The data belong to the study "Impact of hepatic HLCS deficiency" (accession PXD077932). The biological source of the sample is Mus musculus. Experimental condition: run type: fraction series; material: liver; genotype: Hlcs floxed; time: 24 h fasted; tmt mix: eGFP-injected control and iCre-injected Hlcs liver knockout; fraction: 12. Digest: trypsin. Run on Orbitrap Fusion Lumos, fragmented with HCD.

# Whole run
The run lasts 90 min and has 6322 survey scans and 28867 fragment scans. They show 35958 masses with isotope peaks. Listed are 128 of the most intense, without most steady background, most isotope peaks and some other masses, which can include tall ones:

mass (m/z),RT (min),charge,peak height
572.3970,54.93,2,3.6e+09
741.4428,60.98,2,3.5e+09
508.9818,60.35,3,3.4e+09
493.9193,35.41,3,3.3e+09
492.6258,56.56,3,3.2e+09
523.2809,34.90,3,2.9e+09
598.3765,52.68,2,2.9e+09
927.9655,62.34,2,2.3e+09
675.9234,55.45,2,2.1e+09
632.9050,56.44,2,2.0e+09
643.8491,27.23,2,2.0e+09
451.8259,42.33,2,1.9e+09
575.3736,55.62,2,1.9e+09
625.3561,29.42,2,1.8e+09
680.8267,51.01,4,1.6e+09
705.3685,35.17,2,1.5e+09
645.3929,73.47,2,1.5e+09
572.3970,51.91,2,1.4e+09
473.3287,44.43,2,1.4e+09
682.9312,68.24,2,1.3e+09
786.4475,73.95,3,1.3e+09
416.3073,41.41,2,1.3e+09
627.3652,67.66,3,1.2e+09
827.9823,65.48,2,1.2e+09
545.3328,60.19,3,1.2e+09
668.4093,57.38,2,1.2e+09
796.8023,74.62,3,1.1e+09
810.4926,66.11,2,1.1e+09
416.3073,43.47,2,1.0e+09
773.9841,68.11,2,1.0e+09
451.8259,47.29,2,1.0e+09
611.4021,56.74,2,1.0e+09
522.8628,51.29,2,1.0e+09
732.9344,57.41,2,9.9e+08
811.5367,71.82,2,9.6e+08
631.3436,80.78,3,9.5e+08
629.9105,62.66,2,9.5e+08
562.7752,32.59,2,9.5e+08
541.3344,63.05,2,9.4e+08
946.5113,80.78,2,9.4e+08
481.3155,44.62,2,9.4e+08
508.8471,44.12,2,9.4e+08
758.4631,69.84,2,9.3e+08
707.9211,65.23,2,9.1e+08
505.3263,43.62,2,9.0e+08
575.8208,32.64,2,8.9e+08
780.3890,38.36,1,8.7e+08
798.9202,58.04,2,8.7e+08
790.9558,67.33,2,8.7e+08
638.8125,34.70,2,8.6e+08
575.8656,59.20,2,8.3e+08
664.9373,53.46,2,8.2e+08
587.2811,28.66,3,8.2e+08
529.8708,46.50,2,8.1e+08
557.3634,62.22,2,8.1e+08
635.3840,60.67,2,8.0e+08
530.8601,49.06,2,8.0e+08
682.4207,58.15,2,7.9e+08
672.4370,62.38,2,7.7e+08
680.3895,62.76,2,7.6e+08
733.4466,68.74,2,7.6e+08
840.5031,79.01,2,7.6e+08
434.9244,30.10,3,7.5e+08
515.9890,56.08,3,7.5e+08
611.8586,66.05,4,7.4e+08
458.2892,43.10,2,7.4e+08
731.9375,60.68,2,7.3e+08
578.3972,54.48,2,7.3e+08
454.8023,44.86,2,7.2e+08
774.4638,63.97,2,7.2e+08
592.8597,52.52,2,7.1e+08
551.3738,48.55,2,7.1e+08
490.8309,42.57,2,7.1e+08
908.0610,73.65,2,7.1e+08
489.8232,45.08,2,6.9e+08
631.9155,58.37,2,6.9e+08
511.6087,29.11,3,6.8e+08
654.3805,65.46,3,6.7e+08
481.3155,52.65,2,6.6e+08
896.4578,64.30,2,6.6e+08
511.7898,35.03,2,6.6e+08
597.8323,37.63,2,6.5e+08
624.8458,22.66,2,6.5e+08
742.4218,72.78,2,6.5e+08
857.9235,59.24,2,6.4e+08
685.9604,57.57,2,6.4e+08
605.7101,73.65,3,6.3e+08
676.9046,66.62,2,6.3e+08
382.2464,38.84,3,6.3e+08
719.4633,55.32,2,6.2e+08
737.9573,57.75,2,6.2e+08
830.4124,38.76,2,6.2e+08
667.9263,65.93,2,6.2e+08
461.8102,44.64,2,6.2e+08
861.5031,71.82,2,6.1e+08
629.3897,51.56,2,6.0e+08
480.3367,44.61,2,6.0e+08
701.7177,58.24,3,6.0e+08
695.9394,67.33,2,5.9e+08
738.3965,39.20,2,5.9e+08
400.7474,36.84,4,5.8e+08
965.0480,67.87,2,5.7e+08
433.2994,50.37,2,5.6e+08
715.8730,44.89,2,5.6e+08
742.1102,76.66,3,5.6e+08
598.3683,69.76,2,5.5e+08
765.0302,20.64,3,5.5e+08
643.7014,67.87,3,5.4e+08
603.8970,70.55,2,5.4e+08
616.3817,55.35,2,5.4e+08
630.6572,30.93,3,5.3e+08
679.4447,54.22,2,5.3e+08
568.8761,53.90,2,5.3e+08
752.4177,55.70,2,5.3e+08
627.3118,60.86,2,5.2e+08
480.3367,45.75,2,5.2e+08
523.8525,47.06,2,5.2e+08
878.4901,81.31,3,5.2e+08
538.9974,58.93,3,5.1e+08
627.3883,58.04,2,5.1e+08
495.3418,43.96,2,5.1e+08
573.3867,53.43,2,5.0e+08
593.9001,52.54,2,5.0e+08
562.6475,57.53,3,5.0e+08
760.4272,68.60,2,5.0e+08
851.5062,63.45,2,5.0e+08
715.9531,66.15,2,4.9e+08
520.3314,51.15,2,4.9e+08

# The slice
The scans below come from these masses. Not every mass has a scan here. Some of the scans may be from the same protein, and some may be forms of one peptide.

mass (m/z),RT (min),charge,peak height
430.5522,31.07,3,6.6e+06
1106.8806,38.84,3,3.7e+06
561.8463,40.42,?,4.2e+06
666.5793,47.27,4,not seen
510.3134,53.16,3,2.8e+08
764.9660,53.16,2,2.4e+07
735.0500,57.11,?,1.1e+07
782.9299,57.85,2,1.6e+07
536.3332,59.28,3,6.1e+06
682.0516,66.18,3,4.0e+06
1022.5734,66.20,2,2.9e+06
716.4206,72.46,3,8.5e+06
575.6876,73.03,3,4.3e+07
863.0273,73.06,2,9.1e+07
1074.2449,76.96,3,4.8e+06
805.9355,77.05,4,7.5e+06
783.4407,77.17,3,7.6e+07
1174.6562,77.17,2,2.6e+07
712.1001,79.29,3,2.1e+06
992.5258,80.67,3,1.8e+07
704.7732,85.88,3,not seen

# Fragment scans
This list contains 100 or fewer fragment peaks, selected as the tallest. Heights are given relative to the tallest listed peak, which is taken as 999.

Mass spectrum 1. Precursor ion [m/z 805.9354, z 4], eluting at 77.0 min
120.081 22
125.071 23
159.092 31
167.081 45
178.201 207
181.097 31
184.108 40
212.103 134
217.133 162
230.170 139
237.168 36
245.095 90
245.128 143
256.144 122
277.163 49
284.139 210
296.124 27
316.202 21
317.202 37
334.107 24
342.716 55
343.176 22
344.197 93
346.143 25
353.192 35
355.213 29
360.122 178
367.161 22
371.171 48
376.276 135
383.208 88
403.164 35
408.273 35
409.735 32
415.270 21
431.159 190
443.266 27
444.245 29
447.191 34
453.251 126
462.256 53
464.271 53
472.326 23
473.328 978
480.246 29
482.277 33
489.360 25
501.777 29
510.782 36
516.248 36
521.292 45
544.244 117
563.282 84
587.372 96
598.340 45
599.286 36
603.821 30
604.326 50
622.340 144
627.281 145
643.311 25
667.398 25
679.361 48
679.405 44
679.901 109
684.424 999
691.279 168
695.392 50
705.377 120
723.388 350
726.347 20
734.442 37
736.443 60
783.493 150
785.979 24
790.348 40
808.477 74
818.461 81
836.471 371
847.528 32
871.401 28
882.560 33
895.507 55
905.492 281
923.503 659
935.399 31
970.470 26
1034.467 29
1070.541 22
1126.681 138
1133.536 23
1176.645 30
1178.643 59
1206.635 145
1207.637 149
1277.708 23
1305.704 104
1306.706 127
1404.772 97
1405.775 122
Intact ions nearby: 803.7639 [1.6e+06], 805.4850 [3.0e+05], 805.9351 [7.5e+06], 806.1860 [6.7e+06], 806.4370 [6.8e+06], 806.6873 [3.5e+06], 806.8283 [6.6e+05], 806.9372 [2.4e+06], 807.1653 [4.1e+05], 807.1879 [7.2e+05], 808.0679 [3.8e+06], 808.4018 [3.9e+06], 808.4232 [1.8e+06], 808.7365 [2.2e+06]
Fragment annotation:
684.424  y4
473.328  y2
923.503  b7
836.471  b6
723.388  b5
905.492  b7-H2O
284.139  int PW
431.159  int PM[Oxidation]DA
360.122  int PM[Oxidation]D
691.279  int PM[Oxidation]DALM[Oxidation]
217.133  int PF-CO
783.493  y5
1207.637  b9 M+1
1206.635  b9
622.340  b4
245.128  int PF
230.170  whole tag
1126.681  y8
376.276  y1
212.103  int PN
1306.706  b10 M+1
256.144  int PW-CO
1405.775  b11 M+1
705.377  b5-H2O
544.244  int PM[Oxidation]DAL
1305.704  b10
1404.772  b11
587.372  y3
344.197  int PFV
245.095  int PM[Oxidation]
383.208  int PWV
818.461  b6-H2O
808.477  a6
1178.643  a9
342.716  y4^2+
895.507  a7
464.271  b2
695.392  a5
604.326  b4-H2O
371.171  int SPW
521.292  b3
184.108  int PN-CO
317.202  b1
237.168  y2^2+
447.191  int M[Oxidation]DAL
482.277  int PWVV
882.560  y6
159.092  imm. W
443.266  int PFVV
667.398  y4-NH3
334.107  int M[Oxidation]DA
1277.708  a10
120.081  imm. F
Best match: [TMT6plex]-SFGTTISPWVVPM[Oxidation]DALM[Oxidation]PFVVPNPK[TMT6plex]
Confidence: near certain, 99%

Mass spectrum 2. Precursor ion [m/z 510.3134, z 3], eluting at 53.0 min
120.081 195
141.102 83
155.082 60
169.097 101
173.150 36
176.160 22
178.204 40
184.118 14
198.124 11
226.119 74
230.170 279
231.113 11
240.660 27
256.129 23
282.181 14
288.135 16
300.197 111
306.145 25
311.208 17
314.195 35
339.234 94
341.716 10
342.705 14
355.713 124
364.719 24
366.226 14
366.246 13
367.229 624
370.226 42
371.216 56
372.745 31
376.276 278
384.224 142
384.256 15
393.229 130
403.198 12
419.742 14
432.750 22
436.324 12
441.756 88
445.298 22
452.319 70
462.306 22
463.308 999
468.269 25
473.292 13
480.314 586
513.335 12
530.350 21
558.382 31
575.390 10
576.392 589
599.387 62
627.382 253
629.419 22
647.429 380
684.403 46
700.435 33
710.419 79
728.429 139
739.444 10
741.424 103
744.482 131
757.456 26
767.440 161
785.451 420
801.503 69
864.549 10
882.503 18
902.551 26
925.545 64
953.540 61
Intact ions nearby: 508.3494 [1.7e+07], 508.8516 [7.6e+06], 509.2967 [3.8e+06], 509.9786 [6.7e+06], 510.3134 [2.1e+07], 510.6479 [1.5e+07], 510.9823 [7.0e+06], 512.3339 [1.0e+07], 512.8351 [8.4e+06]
Fragment annotation:
463.308  y2
367.229  b1
576.392  y3
480.314  b2
785.451  b5
647.429  y4
230.170  whole tag
376.276  y1
627.382  b3
120.081  imm. F
767.440  b5-H2O
384.224  b5-H2O^2+
728.429  b4
744.482  y5
393.229  b5^2+
355.713  b4-H2O^2+
169.097  int PA
339.234  a1
441.756  b6^2+
141.102  int PA-CO
710.419  b4-H2O
226.119  int GPA
452.319  a2
801.503  y6
925.545  a7
599.387  a3
953.540  b7
155.082  int GP
314.195  b3^2+
700.435  a4
372.745  y5^2+
558.382  y3-H2O
240.660  b2^2+
902.551  y7
757.456  a5
306.145  int FTG
468.269  b7-H2O^2+
364.719  b4^2+
256.129  int TGP
432.750  b6-H2O^2+
629.419  y4-H2O
445.298  y2-H2O
462.306  b2-H2O
882.503  b6
288.135  int FTG-H2O
282.181  int PAL
184.118  b1^2+
403.198  int FTGP
Best match: [TMT6plex]-HLFTGPALSK[TMT6plex]
Confidence: near certain, 99%

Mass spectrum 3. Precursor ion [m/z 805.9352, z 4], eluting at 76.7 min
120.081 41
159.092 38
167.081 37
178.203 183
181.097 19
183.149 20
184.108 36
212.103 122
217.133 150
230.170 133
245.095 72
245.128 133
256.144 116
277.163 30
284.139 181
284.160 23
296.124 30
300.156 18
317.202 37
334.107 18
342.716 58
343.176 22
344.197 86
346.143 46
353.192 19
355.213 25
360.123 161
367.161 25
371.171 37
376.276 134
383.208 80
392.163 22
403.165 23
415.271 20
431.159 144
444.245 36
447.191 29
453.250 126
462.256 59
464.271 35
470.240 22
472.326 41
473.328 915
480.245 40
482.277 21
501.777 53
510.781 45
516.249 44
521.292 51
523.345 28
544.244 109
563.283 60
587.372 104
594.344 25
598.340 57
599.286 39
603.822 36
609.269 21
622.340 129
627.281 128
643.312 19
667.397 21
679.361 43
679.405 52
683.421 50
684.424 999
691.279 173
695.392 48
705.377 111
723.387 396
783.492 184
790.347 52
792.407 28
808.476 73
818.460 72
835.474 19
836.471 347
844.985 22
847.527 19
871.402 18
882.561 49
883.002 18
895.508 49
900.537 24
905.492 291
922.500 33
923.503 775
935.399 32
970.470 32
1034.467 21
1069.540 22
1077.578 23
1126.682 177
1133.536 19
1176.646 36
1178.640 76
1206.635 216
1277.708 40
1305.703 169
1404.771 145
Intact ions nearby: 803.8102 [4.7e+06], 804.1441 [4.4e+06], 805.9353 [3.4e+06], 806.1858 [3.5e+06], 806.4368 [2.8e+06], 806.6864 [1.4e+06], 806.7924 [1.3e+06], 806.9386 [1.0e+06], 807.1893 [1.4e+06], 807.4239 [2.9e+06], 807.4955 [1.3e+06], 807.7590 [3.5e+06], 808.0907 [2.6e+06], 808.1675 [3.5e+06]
Same precursor as scan 1 and at about the same time. The peaks in common include that scan's y1, y2, y3, y4, y4^2+, y5, y6 and y8.
Fragment annotation:
684.424  y4
473.328  y2
923.503  b7
723.387  b5
836.471  b6
905.492  b7-H2O
1206.635  b9
783.492  y5
284.139  int PW
1126.682  y8
691.279  int PM[Oxidation]DALM[Oxidation]
1305.703  b10
360.123  int PM[Oxidation]D
217.133  int PF-CO
1404.771  b11
431.159  int PM[Oxidation]DA
376.276  y1
230.170  whole tag
245.128  int PF
622.340  b4
212.103  int PN
256.144  int PW-CO
705.377  b5-H2O
544.244  int PM[Oxidation]DAL
587.372  y3
344.197  int PFV
383.208  int PWV
1178.640  a9
808.476  a6
818.460  b6-H2O
245.095  int PM[Oxidation]
342.716  y4^2+
521.292  b3
882.561  y6
895.508  a7
695.392  a5
120.081  imm. F
1277.708  a10
159.092  imm. W
317.202  b1
371.171  int SPW
184.108  int PN-CO
464.271  b2
447.191  int M[Oxidation]DAL
594.344  a4
470.240  int SPWV
392.163  int M[Oxidation]PF
482.277  int PWVV
667.397  y4-NH3
334.107  int M[Oxidation]DA
300.156  int DAL
Best match: [TMT6plex]-SFGTTISPWVVPM[Oxidation]DALM[Oxidation]PFVVPNPK[TMT6plex]
Confidence: near certain, 99%

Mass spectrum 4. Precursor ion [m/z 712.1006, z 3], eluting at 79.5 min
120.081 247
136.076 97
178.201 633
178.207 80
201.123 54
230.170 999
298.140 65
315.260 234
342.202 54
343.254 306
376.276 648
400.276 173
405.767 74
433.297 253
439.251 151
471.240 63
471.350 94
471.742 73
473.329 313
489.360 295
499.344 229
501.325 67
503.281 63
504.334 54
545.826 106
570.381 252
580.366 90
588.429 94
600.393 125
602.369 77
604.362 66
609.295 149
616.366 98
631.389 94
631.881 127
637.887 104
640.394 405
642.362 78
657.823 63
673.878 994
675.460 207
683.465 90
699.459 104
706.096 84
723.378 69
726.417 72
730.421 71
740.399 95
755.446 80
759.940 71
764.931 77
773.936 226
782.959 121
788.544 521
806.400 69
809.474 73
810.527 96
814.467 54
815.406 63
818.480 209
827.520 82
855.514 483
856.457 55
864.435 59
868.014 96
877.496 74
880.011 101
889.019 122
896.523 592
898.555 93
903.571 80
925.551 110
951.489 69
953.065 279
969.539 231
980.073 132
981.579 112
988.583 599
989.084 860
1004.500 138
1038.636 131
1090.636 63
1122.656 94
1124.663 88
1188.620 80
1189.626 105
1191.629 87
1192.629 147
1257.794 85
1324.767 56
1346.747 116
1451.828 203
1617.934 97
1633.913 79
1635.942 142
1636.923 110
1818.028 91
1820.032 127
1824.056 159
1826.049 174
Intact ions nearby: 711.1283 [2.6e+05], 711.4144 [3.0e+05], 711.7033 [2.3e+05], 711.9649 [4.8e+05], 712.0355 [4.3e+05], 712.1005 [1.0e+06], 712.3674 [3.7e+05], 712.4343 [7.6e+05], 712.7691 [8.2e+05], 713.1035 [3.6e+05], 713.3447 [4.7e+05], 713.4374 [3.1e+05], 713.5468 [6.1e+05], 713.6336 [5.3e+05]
Fragment annotation: no assignments
Best match: not identified

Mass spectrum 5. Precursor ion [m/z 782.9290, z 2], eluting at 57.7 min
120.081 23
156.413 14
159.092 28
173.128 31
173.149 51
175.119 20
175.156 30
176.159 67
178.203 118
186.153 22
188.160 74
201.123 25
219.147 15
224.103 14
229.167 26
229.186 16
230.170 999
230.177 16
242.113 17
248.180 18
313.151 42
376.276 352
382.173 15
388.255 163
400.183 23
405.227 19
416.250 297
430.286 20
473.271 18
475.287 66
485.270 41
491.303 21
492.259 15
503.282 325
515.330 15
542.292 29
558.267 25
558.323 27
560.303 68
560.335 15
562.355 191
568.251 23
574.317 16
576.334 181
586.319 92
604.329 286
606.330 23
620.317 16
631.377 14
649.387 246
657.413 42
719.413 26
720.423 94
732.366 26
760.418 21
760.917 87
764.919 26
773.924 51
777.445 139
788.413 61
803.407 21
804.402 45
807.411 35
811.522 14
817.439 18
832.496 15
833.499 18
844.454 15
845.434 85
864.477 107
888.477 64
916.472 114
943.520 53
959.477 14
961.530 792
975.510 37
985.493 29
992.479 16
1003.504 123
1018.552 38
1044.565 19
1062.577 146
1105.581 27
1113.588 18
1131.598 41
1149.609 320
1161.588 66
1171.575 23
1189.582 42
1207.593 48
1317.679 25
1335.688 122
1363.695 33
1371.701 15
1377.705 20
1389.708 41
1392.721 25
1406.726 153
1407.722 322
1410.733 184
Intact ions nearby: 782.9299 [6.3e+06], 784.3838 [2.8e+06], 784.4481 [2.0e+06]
Fragment annotation:
230.170  whole tag
961.530  y7
376.276  y1
503.282  b2
1149.609  y9
416.250  b1
604.329  b3
649.387  y3
562.355  y2
576.334  a3
388.255  a1
1062.577  y8
777.445  y5
1003.504  b8
916.472  b7
864.477  y6
720.423  y4
586.319  b3-H2O
845.434  b6
475.287  a2
1161.588  a9
888.477  a7
788.413  b5
943.520  y7-H2O
773.924  precursor-H2O^2+
313.151  int PSGA
1189.582  b9
485.270  b2-H2O
1131.598  y9-H2O
975.510  a8
985.493  b8-H2O
159.092  imm. W
1171.575  b9-H2O
400.183  int PSGAS
760.418  y5-NH3
1044.565  y8-H2O
817.439  a6
242.113  int PSG
631.377  y3-H2O
224.103  int PSG-H2O
Best match: [TMT6plex]-WSTPSGASWK[TMT6plex]
Confidence: near certain, 99%

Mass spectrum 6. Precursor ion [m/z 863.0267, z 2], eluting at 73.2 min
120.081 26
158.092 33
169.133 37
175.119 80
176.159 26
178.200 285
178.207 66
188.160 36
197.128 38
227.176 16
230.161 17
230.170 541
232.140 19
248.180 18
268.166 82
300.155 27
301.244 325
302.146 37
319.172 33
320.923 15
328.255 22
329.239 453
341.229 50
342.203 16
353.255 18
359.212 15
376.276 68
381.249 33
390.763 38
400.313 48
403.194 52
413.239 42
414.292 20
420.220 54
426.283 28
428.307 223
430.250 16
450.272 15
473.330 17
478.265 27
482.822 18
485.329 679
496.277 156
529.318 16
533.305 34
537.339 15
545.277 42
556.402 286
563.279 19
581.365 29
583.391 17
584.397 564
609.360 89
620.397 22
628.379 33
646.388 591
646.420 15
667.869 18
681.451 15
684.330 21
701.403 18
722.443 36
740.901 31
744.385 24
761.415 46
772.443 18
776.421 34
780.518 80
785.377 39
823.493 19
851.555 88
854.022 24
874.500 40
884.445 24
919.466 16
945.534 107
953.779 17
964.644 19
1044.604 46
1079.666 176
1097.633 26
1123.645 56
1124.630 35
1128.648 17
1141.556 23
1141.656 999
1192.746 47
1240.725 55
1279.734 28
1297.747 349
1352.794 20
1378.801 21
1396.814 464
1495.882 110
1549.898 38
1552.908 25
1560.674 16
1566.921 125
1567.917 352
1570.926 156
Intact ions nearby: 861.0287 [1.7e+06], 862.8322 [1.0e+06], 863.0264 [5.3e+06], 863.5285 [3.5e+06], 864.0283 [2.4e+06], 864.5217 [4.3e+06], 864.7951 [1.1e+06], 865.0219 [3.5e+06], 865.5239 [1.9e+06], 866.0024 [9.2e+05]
Fragment annotation:
1141.656  y11
485.329  b3
646.388  y6
584.397  b4
230.170  whole tag
1396.814  y14
329.239  b1
1297.747  y13
301.244  a1
556.402  a4
428.307  b2
1079.666  b9
496.277  int PVALD
945.534  y9
609.360  int PVALDL
851.555  b7
268.166  int PVA
175.119  y1
780.518  b6
1123.645  y11-H2O
1240.725  y12
420.220  y4
403.194  y4-NH3
400.313  a2
1192.746  b10
1044.604  y10
761.415  y7
413.239  int ALDL
874.500  y8
197.128  int VP
169.133  int VP-CO
302.146  y3-NH3
1124.630  y11-NH3
533.305  y5
381.249  int PVAL
628.379  y6-H2O
158.092  y1-NH3
319.172  y3
1279.734  y13-H2O
300.155  int ALD
854.022  precursor-H2O^2+
744.385  y7-NH3
1378.801  y14-H2O
964.644  b8
232.140  y2
227.176  int LI
342.203  int LDL
681.451  b5
Best match: [TMT6plex]-VVGVPVALDLITSGR
Confidence: near certain, 99%

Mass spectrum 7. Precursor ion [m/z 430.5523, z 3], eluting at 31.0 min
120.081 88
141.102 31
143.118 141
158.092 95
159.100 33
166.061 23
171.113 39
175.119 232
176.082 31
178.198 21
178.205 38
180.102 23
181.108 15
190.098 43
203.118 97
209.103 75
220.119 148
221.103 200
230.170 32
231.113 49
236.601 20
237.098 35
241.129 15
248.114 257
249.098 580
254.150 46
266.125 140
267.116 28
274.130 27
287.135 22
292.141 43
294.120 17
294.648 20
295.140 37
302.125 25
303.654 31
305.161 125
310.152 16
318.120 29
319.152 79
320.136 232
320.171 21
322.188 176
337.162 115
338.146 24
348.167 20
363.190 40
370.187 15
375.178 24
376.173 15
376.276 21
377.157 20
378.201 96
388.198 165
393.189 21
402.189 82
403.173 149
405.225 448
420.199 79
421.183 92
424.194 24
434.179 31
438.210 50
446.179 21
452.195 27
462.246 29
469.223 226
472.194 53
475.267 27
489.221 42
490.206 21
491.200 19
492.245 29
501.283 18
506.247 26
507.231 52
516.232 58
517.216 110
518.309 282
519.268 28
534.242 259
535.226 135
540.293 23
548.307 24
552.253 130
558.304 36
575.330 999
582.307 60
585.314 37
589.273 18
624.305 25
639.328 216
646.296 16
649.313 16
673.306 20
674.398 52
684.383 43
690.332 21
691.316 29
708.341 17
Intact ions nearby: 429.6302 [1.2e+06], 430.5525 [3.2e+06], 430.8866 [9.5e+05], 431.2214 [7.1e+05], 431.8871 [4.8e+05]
Fragment annotation:
575.330  y5-CH4SO
249.098  b2-NH3
405.225  y3-CH4SO
518.309  y4-CH4SO
534.242  b5-H2O
248.114  b2-H2O
320.136  b3-NH3
175.119  y1
469.223  y3
639.328  y5
322.188  y2
143.118  int GI-CO
266.125  b2
535.226  b5-NH3
552.253  b5
305.161  y2-NH3
337.162  b3
158.092  y1-NH3
421.183  b4-NH3
120.081  imm. F
319.152  b3-H2O
420.199  b4-H2O
209.103  int HA
582.307  y4
674.398  y6-CH4SO
438.210  b4
292.141  int HAT-H2O
171.113  int GI
691.316  b7-NH3
452.195  y3-NH3
424.194  int HATN
287.135  int ATN
320.171  y5^2+
690.332  b7-H2O
708.341  b7
310.152  int HAT
181.108  int HA-CO
Best match: QHATNVGIM[Oxidation]FR
Confidence: near certain, 99%

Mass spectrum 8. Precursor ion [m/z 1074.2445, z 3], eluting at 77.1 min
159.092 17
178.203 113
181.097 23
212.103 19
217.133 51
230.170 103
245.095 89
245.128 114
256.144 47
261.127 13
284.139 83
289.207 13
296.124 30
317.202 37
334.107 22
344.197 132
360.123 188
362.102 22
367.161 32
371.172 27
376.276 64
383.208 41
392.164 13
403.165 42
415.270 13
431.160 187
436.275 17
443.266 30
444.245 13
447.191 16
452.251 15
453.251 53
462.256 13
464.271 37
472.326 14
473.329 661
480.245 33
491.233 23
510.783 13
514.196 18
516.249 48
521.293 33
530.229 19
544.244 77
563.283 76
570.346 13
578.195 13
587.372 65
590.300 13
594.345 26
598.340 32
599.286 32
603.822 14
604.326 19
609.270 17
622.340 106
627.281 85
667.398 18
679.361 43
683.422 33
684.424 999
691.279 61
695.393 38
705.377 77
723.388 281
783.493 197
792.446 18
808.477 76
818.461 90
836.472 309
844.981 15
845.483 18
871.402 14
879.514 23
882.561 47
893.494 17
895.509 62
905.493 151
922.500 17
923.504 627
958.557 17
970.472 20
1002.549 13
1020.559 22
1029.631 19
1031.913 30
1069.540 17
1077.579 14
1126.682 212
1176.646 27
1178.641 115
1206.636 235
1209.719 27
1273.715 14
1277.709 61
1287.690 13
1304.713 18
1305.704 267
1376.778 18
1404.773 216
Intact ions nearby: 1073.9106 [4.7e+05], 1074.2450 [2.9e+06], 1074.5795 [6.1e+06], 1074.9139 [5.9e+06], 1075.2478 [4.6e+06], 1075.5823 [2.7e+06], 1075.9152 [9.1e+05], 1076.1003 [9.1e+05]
Same neutral mass as scan 3, in a different charge state and at about the same time. Recurring here: scan 3's b11, y1, y2, y3, y4, y5, y6 and y8.
Fragment annotation:
684.424  y4
473.329  y2
923.504  b7
836.472  b6
723.388  b5
1305.704  b10
1206.636  b9
1404.773  b11
1126.682  y8
783.493  y5
360.123  int PM[Oxidation]D
431.160  int PM[Oxidation]DA
905.493  b7-H2O
344.197  int PFV
1178.641  a9
245.128  int PF
622.340  b4
230.170  whole tag
818.461  b6-H2O
245.095  int PM[Oxidation]
284.139  int PW
705.377  b5-H2O
544.244  int PM[Oxidation]DAL
808.477  a6
587.372  y3
376.276  y1
895.509  a7
1277.709  a10
691.279  int PM[Oxidation]DALM[Oxidation]
217.133  int PF-CO
256.144  int PW-CO
882.561  y6
383.208  int PWV
695.393  a5
317.202  b1
464.271  b2
521.293  b3
443.266  int PFVV
371.172  int SPW
1209.719  y9-CH4SO
594.345  a4
491.233  int M[Oxidation]PFV
334.107  int M[Oxidation]DA
1020.559  b8
212.103  int PN
604.326  b4-H2O
1029.631  y7
1376.778  a11
667.398  y4-NH3
436.275  a2
159.092  imm. W
447.191  int M[Oxidation]DAL
1273.715  y9
570.346  y3-NH3
1002.549  b8-H2O
289.207  a1
392.164  int M[Oxidation]PF
261.127  int LM[Oxidation]
1287.690  b10-H2O
Best match: [TMT6plex]-SFGTTISPWVVPM[Oxidation]DALM[Oxidation]PFVVPNPK[TMT6plex]
Confidence: near certain, 99%

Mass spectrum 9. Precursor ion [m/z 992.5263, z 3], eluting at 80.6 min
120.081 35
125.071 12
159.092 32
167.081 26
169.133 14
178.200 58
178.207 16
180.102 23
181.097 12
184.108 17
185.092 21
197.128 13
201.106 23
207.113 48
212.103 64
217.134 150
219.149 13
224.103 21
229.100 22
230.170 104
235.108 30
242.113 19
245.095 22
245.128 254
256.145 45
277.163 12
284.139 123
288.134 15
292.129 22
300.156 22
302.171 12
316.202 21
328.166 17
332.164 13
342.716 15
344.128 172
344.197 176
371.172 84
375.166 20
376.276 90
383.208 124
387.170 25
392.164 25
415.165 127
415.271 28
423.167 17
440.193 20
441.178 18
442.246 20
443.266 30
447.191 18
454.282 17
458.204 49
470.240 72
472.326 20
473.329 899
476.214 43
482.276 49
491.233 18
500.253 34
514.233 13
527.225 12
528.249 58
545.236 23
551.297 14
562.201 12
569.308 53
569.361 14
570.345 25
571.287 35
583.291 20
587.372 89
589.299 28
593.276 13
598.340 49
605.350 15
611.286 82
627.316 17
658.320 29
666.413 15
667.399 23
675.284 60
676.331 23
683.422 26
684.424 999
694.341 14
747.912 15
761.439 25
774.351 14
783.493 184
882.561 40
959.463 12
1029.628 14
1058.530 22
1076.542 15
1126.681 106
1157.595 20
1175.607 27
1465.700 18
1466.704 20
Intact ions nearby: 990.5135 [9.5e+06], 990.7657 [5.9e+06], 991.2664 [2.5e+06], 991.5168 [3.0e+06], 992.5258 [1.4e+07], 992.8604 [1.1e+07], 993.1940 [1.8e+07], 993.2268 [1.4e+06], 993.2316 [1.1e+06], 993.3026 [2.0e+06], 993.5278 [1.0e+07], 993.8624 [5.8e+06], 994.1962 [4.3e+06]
Against scan 8, this peptide measures about 245.15 Da lighter. The peaks in common include that scan's y1, y2, y3, y4, y5, y6, y7 and y8.
Fragment annotation:
684.424  y4
473.329  y2
245.128  int PF
783.493  y5
344.197  int PFV
344.128  int PMD
217.134  int PF-CO
415.165  int PMDA
383.208  int PWV
284.139  int PW
1126.681  y8
230.170  whole tag
376.276  y1
587.372  y3
371.172  int SPW
470.240  int SPWV
212.103  int PN
675.284  int PMDALM[Oxidation]
528.249  int PMDAL
482.276  int PWVV
207.113  a2
256.145  int PW-CO
476.214  b5-H2O
882.561  y6
120.081  imm. F
159.092  imm. W
443.266  int PFVV
235.108  b2
589.299  b6-H2O
1175.607  b11
167.081  int SP-H2O
570.345  y3-NH3
392.164  int M[Oxidation]PF
201.106  int PM-CO
676.331  b7-H2O
667.399  y4-NH3
300.156  int DAL
245.095  int M[Oxidation]P
229.100  int PM
1058.530  b10-H2O
292.129  b3
185.092  int SP
1157.595  b11-H2O
375.166  b4-H2O
447.191  int DALM[Oxidation]
491.233  int M[Oxidation]PFV
184.108  int PN-CO
1076.542  b10
666.413  y4-H2O
342.716  y4^2+
694.341  b7
1029.628  y7
569.361  y3-H2O
169.133  int VP-CO
197.128  int VP
332.164  int ALM[Oxidation]
302.171  int TIS
959.463  b9-H2O
Best match: SFGTTISPWVVPMDALM[Oxidation]PFVVPNPK[TMT6plex]
Confidence: likely, 70%
Next best: SFGTTISPWVVPM[Oxidation]DALMPFVVPNPK[TMT6plex], long shot, 25%

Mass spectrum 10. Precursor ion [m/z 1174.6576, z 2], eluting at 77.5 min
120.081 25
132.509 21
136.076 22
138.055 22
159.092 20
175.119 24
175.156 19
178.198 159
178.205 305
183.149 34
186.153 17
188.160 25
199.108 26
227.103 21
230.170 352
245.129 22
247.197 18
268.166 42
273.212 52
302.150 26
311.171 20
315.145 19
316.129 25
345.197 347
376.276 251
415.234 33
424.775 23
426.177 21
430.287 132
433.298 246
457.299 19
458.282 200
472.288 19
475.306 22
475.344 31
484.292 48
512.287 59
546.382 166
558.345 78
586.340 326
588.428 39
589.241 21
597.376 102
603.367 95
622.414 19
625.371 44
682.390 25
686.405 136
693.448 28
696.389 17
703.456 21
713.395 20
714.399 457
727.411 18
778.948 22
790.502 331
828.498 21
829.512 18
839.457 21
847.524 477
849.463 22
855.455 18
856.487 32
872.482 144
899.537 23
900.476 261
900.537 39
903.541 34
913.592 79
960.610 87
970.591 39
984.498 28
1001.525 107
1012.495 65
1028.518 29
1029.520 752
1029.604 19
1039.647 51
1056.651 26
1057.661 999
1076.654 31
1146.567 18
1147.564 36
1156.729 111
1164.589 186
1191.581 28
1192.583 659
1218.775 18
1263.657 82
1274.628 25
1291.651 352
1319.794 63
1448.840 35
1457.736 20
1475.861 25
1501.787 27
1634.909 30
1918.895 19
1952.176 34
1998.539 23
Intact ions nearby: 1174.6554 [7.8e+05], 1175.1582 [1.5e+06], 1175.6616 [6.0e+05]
Fragment annotation:
1057.661  y8
1029.520  b6
1192.583  b7
847.524  y6
714.399  b4
230.170  whole tag
1291.651  b8
345.197  b1
790.502  y5
586.340  b3
900.476  b5
376.276  y1
433.298  y2
458.282  b2
1164.589  a7
546.382  y3
872.482  a5
686.405  a4
430.287  a2
1156.729  y9
1001.525  a6
960.610  y7
1263.657  a8
558.345  a3
1012.495  b6-NH3
1319.794  y10
512.287  int PLGPF
625.371  int PLGPFL
268.166  int PLG
1448.840  y11
415.234  int LGPF
1634.909  y12
693.448  y4
1501.787  b10
302.150  int GPF
120.081  imm. F
316.129  int WE
1274.628  b8-NH3
245.129  int PF
136.076  imm. Y
159.092  imm. W
315.145  int QW
696.389  b4-H2O
Best match: [TMT6plex]-DIQQWEYVPLGPFLGK[TMT6plex]
Confidence: near certain, 99%

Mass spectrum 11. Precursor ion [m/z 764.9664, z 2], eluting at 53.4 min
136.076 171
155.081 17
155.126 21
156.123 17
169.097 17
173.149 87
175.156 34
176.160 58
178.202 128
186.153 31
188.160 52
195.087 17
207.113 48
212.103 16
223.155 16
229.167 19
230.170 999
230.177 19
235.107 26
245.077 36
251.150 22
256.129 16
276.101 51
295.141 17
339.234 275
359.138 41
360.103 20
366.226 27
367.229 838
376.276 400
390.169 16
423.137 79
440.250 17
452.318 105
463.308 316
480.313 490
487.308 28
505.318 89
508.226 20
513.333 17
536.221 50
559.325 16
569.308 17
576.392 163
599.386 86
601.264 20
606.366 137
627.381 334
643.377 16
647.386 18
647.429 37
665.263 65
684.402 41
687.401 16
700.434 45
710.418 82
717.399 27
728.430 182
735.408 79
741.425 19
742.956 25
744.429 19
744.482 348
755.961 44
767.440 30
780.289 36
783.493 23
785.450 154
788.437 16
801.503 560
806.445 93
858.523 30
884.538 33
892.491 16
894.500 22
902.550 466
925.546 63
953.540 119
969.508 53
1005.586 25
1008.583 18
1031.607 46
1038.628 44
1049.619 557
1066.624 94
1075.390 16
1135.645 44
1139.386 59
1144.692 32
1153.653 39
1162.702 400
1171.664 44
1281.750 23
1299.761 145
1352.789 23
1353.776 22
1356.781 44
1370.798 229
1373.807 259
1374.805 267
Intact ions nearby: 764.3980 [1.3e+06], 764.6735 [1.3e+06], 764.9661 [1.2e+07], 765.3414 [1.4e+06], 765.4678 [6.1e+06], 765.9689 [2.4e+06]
Same neutral mass as scan 2, at another charge and at about the same time. Shared peaks include scan 2's b7, y1, y2, y3, y4, y5, y6 and y7.
Fragment annotation:
230.170  whole tag
367.229  b1
801.503  y6
1049.619  y8
480.313  b2
902.550  y7
376.276  y1
1162.702  y9
744.482  y5
627.381  b3
463.308  y2
339.234  a1
728.430  b4
576.392  y3
785.450  b5
953.540  b7
452.318  a2
1066.624  b8
599.386  a3
710.418  b4-H2O
925.546  a7
1031.607  y8-H2O
700.434  a4
755.961  precursor-H2O^2+
1135.645  b9-H2O
1038.628  a8
1153.653  b9
647.429  y4
884.538  y7-H2O
1144.692  y9-H2O
767.440  b5-H2O
783.493  y6-H2O
155.081  int GP
169.097  int PA
256.129  int TGP
Best match: [TMT6plex]-HLFTGPALSK[TMT6plex]
Confidence: near certain, 99%

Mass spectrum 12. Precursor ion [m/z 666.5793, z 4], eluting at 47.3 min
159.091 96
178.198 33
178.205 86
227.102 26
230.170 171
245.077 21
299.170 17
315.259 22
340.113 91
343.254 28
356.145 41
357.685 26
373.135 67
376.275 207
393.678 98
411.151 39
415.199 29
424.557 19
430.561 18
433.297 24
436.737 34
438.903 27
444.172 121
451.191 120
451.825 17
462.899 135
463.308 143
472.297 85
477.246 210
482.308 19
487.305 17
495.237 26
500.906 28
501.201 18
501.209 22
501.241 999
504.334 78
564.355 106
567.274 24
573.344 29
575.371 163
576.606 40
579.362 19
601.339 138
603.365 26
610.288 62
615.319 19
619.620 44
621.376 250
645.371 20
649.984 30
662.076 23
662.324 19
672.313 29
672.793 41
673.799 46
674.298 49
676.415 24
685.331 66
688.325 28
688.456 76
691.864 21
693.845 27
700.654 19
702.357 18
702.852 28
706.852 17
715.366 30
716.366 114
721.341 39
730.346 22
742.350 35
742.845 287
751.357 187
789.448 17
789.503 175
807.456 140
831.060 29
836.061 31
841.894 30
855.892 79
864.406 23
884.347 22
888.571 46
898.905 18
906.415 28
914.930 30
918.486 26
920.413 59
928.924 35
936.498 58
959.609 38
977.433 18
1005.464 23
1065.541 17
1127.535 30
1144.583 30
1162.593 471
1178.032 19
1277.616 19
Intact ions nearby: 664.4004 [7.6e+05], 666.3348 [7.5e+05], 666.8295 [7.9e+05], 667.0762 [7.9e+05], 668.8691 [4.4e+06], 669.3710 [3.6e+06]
Fragment annotation:
501.241  b10^3+
1162.593  y8
742.845  b10-NH3^2+
621.376  y4
376.275  y1
751.357  b10^2+
230.170  whole tag
463.308  y2
807.456  y5
601.339  b3
462.899  b9^3+
716.366  b4
564.355  y3
159.091  imm. W
472.297  b2
855.892  b12-NH3^2+
685.331  b9-NH3^2+
920.413  b13-NH3^2+
936.498  y6
619.620  b13^3+
356.145  int PEE
576.606  b12^3+
742.350  b10-H2O^2+
928.924  b13^2+
436.737  b5^2+
1144.583  y8-H2O
649.984  y14^3+
573.344  a3
688.325  y15^3+
343.254  b1
693.845  b9^2+
227.102  int PE
603.365  y4-H2O
918.486  y6-H2O
864.406  b12^2+
662.076  precursor-H2O^4+
315.259  a1
501.209  int NRDD
245.077  int ED
424.557  b8^3+
1277.616  y9
700.654  b15^3+
662.324  precursor-NH3^4+
789.448  y5-H2O
1065.541  y7
Best match: [TMT6plex]-LEEDRENRDDPEEWGTSK[TMT6plex]
Confidence: near certain, 99%

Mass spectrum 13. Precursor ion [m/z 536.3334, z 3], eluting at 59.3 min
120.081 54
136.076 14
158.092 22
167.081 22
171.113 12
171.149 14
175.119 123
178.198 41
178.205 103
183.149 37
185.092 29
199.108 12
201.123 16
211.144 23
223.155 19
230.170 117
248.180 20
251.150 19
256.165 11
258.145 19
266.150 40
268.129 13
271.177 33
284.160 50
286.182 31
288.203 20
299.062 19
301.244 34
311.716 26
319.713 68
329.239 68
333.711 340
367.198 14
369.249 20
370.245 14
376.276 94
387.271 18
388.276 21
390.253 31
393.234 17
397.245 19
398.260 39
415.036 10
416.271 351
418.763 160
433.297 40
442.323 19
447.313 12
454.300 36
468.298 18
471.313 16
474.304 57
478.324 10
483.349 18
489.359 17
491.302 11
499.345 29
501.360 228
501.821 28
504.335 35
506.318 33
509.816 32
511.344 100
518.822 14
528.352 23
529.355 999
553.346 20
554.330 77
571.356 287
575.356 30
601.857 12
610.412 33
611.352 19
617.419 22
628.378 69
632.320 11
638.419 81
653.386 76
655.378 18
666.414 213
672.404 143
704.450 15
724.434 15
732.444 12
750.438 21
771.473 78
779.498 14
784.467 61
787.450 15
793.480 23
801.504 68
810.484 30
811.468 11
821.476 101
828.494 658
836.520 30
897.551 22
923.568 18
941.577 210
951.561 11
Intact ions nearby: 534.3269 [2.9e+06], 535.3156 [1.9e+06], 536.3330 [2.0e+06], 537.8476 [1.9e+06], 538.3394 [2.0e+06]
Fragment annotation:
529.355  b3
828.494  y8
416.271  b2
333.711  b4^2+
571.356  y5
501.360  a3
666.414  b4
941.577  y9
418.763  b6^2+
672.404  y6
175.119  y1
230.170  whole tag
511.344  b3-H2O
638.419  a4
771.473  y7
554.330  y5-NH3
329.239  b1
474.304  y4
284.160  int PSV
266.150  int PSV-H2O
398.260  b2-H2O
301.244  a1
271.177  y2-NH3
509.816  b8-H2O^2+
286.182  y5^2+
390.253  b5^2+
836.520  b6
810.484  y8-H2O
185.092  int PS
158.092  y1-NH3
167.081  int PS-H2O
388.276  a2
288.203  y2
553.346  y5-H2O
397.245  int PSVL
251.150  int LH
223.155  int LH-CO
258.145  int GVT
468.298  b7^2+
387.271  y3
655.378  y6-NH3
923.568  y9-H2O
201.123  int SL
779.498  b5
370.245  y3-NH3
518.822  b8^2+
199.108  int TP
171.113  int LG
601.857  b10-H2O^2+
811.468  y8-NH3
Best match: [TMT6plex]-VSLHLGVTPSVLR
Confidence: near certain, 99%

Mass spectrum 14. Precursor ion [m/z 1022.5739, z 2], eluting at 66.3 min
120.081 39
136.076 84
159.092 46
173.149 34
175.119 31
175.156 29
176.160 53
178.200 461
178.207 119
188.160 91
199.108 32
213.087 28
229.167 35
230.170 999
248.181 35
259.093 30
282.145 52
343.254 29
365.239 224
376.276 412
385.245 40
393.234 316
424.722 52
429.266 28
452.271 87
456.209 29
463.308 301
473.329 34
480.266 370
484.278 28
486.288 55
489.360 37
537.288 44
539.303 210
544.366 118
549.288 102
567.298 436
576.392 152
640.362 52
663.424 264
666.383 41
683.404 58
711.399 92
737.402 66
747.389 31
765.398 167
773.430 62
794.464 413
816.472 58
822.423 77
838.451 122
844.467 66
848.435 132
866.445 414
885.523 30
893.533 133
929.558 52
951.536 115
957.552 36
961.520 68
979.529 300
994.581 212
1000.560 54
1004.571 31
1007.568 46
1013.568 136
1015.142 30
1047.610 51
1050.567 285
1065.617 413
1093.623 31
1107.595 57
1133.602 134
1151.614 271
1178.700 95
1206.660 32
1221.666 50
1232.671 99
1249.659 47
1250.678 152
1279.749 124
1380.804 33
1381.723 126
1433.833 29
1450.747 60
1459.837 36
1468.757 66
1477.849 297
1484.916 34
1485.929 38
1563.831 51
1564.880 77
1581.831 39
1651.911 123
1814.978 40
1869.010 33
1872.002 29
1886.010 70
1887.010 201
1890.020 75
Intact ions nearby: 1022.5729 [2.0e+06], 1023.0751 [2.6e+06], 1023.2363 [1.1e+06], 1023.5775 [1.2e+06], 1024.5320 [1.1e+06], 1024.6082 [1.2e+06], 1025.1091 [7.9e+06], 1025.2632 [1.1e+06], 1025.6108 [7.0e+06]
Fragment annotation:
230.170  whole tag
567.298  b3
866.445  b6
1065.617  y8
794.464  y5
376.276  y1
480.266  b2
393.234  b1
463.308  y2
979.529  b7
1477.849  y12
1050.567  b8
1151.614  b9
663.424  y4
365.239  a1
994.581  y7
539.303  a3
765.398  b5
576.392  y3
1250.678  b10
1013.568  precursor-H2O^2+
1133.602  b9-H2O
893.533  y6
848.435  b6-H2O
1381.723  b11
1279.749  y10
1651.911  y14
838.451  a6
951.536  a7
549.288  b3-H2O
1232.671  b10-H2O
1178.700  y9
452.271  a2
136.076  imm. Y
1564.880  y13
961.520  b7-H2O
1468.757  b12
737.402  a5
1450.747  b12-H2O
1047.610  y8-H2O
1563.831  b13-H2O
385.245  int IATV
1581.831  b13
1459.837  y12-H2O
1380.804  y11
199.108  int PT
747.389  b5-H2O
484.278  int PTTIA
Best match: [TMT6plex]-YSSPTTIATVMSLSK[TMT6plex]
Confidence: near certain, 99%

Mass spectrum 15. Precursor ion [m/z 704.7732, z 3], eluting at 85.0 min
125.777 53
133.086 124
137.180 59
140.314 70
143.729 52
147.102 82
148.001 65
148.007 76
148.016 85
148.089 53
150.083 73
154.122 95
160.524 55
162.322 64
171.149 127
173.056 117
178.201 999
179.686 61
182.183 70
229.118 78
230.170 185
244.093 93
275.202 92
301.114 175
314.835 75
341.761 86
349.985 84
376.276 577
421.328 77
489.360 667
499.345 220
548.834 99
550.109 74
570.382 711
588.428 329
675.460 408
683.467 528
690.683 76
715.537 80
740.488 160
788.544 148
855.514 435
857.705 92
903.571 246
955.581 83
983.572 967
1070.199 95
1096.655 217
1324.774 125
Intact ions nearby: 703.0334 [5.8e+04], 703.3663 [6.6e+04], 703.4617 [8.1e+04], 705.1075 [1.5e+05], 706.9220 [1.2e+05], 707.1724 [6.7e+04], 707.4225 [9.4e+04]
Fragment annotation:
983.572  b8
570.382  b4
489.360  y2
376.276  y1
683.467  b5
855.514  b7
675.460  y4
588.428  y3
903.571  y6
499.345  b3
1096.655  b9
230.170  whole tag
301.114  int GDQ
740.488  b6
788.544  y5
1324.774  b11
173.056  int GD
244.093  int DQ
955.581  a8
229.118  int LD
Best match: [TMT6plex]-IGVAIGDQILDLSVIK[TMT6plex]
Confidence: near certain, 99%

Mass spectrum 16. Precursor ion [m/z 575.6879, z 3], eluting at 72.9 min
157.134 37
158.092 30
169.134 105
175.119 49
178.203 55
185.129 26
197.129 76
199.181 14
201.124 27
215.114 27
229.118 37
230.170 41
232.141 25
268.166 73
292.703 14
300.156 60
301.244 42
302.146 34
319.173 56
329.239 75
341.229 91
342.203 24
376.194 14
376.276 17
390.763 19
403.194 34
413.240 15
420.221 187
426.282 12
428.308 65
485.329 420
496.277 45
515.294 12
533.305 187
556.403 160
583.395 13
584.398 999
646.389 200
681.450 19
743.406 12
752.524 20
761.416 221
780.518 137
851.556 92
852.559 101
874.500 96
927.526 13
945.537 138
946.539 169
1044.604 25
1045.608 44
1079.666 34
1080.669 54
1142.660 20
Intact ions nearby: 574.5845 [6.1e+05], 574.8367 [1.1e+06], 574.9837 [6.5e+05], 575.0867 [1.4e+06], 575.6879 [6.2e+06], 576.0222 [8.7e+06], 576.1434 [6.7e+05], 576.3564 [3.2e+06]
Same neutral mass as scan 6, in a different charge state and at about the same time. Recurring here: that scan's y3, y4, y5, y6, y7, y8, y9 and y10.
Fragment annotation:
584.398  b4
485.329  b3
761.416  y7
646.389  y6
533.305  y5
420.221  y4
556.403  a4
945.537  y9
780.518  b6
169.134  int VP-CO
874.500  y8
851.556  b7
197.129  int VP
329.239  b1
268.166  int PVA
428.308  b2
300.156  int ALD
319.173  y3
175.119  y1
496.277  int PVALD
301.244  a1
230.170  whole tag
157.134  int AL-CO
229.118  int LD
403.194  y4-NH3
302.146  y3-NH3
1079.666  b9
158.092  y1-NH3
215.114  y2-NH3
201.124  int LD-CO
185.129  int AL
232.141  y2
1044.604  y10
342.203  int LDL
752.524  a6
681.450  b5
413.240  int ALDL
927.526  y9-H2O
743.406  y7-H2O
515.294  y5-H2O
Best match: [TMT6plex]-VVGVPVALDLITSGR
Confidence: near certain, 99%

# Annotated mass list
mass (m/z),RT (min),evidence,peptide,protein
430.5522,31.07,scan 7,QHATNVGIM[Oxidation]FR,Fah
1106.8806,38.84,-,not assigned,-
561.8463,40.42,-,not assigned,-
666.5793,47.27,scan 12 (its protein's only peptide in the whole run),[TMT6plex]-LEEDRENRDDPEEWGTSK[TMT6plex],Golgb1 (rests on one peptide)
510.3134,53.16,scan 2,[TMT6plex]-HLFTGPALSK[TMT6plex],Fah
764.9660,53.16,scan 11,[TMT6plex]-HLFTGPALSK[TMT6plex],Fah
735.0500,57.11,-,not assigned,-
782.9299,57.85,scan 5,[TMT6plex]-WSTPSGASWK[TMT6plex],Ehhadh
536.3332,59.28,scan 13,[TMT6plex]-VSLHLGVTPSVLR,Tpp1
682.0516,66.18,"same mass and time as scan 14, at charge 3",[TMT6plex]-YSSPTTIATVMSLSK[TMT6plex],Ehhadh
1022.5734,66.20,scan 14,[TMT6plex]-YSSPTTIATVMSLSK[TMT6plex],Ehhadh
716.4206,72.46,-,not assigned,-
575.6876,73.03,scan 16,[TMT6plex]-VVGVPVALDLITSGR,Ehhadh
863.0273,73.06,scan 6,[TMT6plex]-VVGVPVALDLITSGR,Ehhadh
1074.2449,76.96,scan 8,[TMT6plex]-SFGTTISPWVVPM[Oxidation]DALM[Oxidation]PFVVPNPK[TMT6plex],Fah
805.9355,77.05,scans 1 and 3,[TMT6plex]-SFGTTISPWVVPM[Oxidation]DALM[Oxidation]PFVVPNPK[TMT6plex],Fah
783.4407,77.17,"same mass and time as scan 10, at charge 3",[TMT6plex]-DIQQWEYVPLGPFLGK[TMT6plex],Fah
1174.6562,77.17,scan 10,[TMT6plex]-DIQQWEYVPLGPFLGK[TMT6plex],Fah
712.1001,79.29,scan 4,not assigned,-
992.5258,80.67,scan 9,SFGTTISPWVVPMDALM[Oxidation]PFVVPNPK[TMT6plex] (site uncertain),Fah
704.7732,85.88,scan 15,[TMT6plex]-IGVAIGDQILDLSVIK[TMT6plex],Fah

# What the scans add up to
- Scans 1, 2, 3, 7, 8, 9, 10, 11 and 15: 5 peptides of Fumarylacetoacetase (Fah, P35505). These scans cover residues 32-57, 132-142 and 238-278 of its 419 residues.
- Scans 5, 6, 14 and 16: 3 peptides of Peroxisomal bifunctional enzyme (Ehhadh, Q9DBM2). These scans cover residues 140-154, 279-288 and 445-459 of its 718 residues.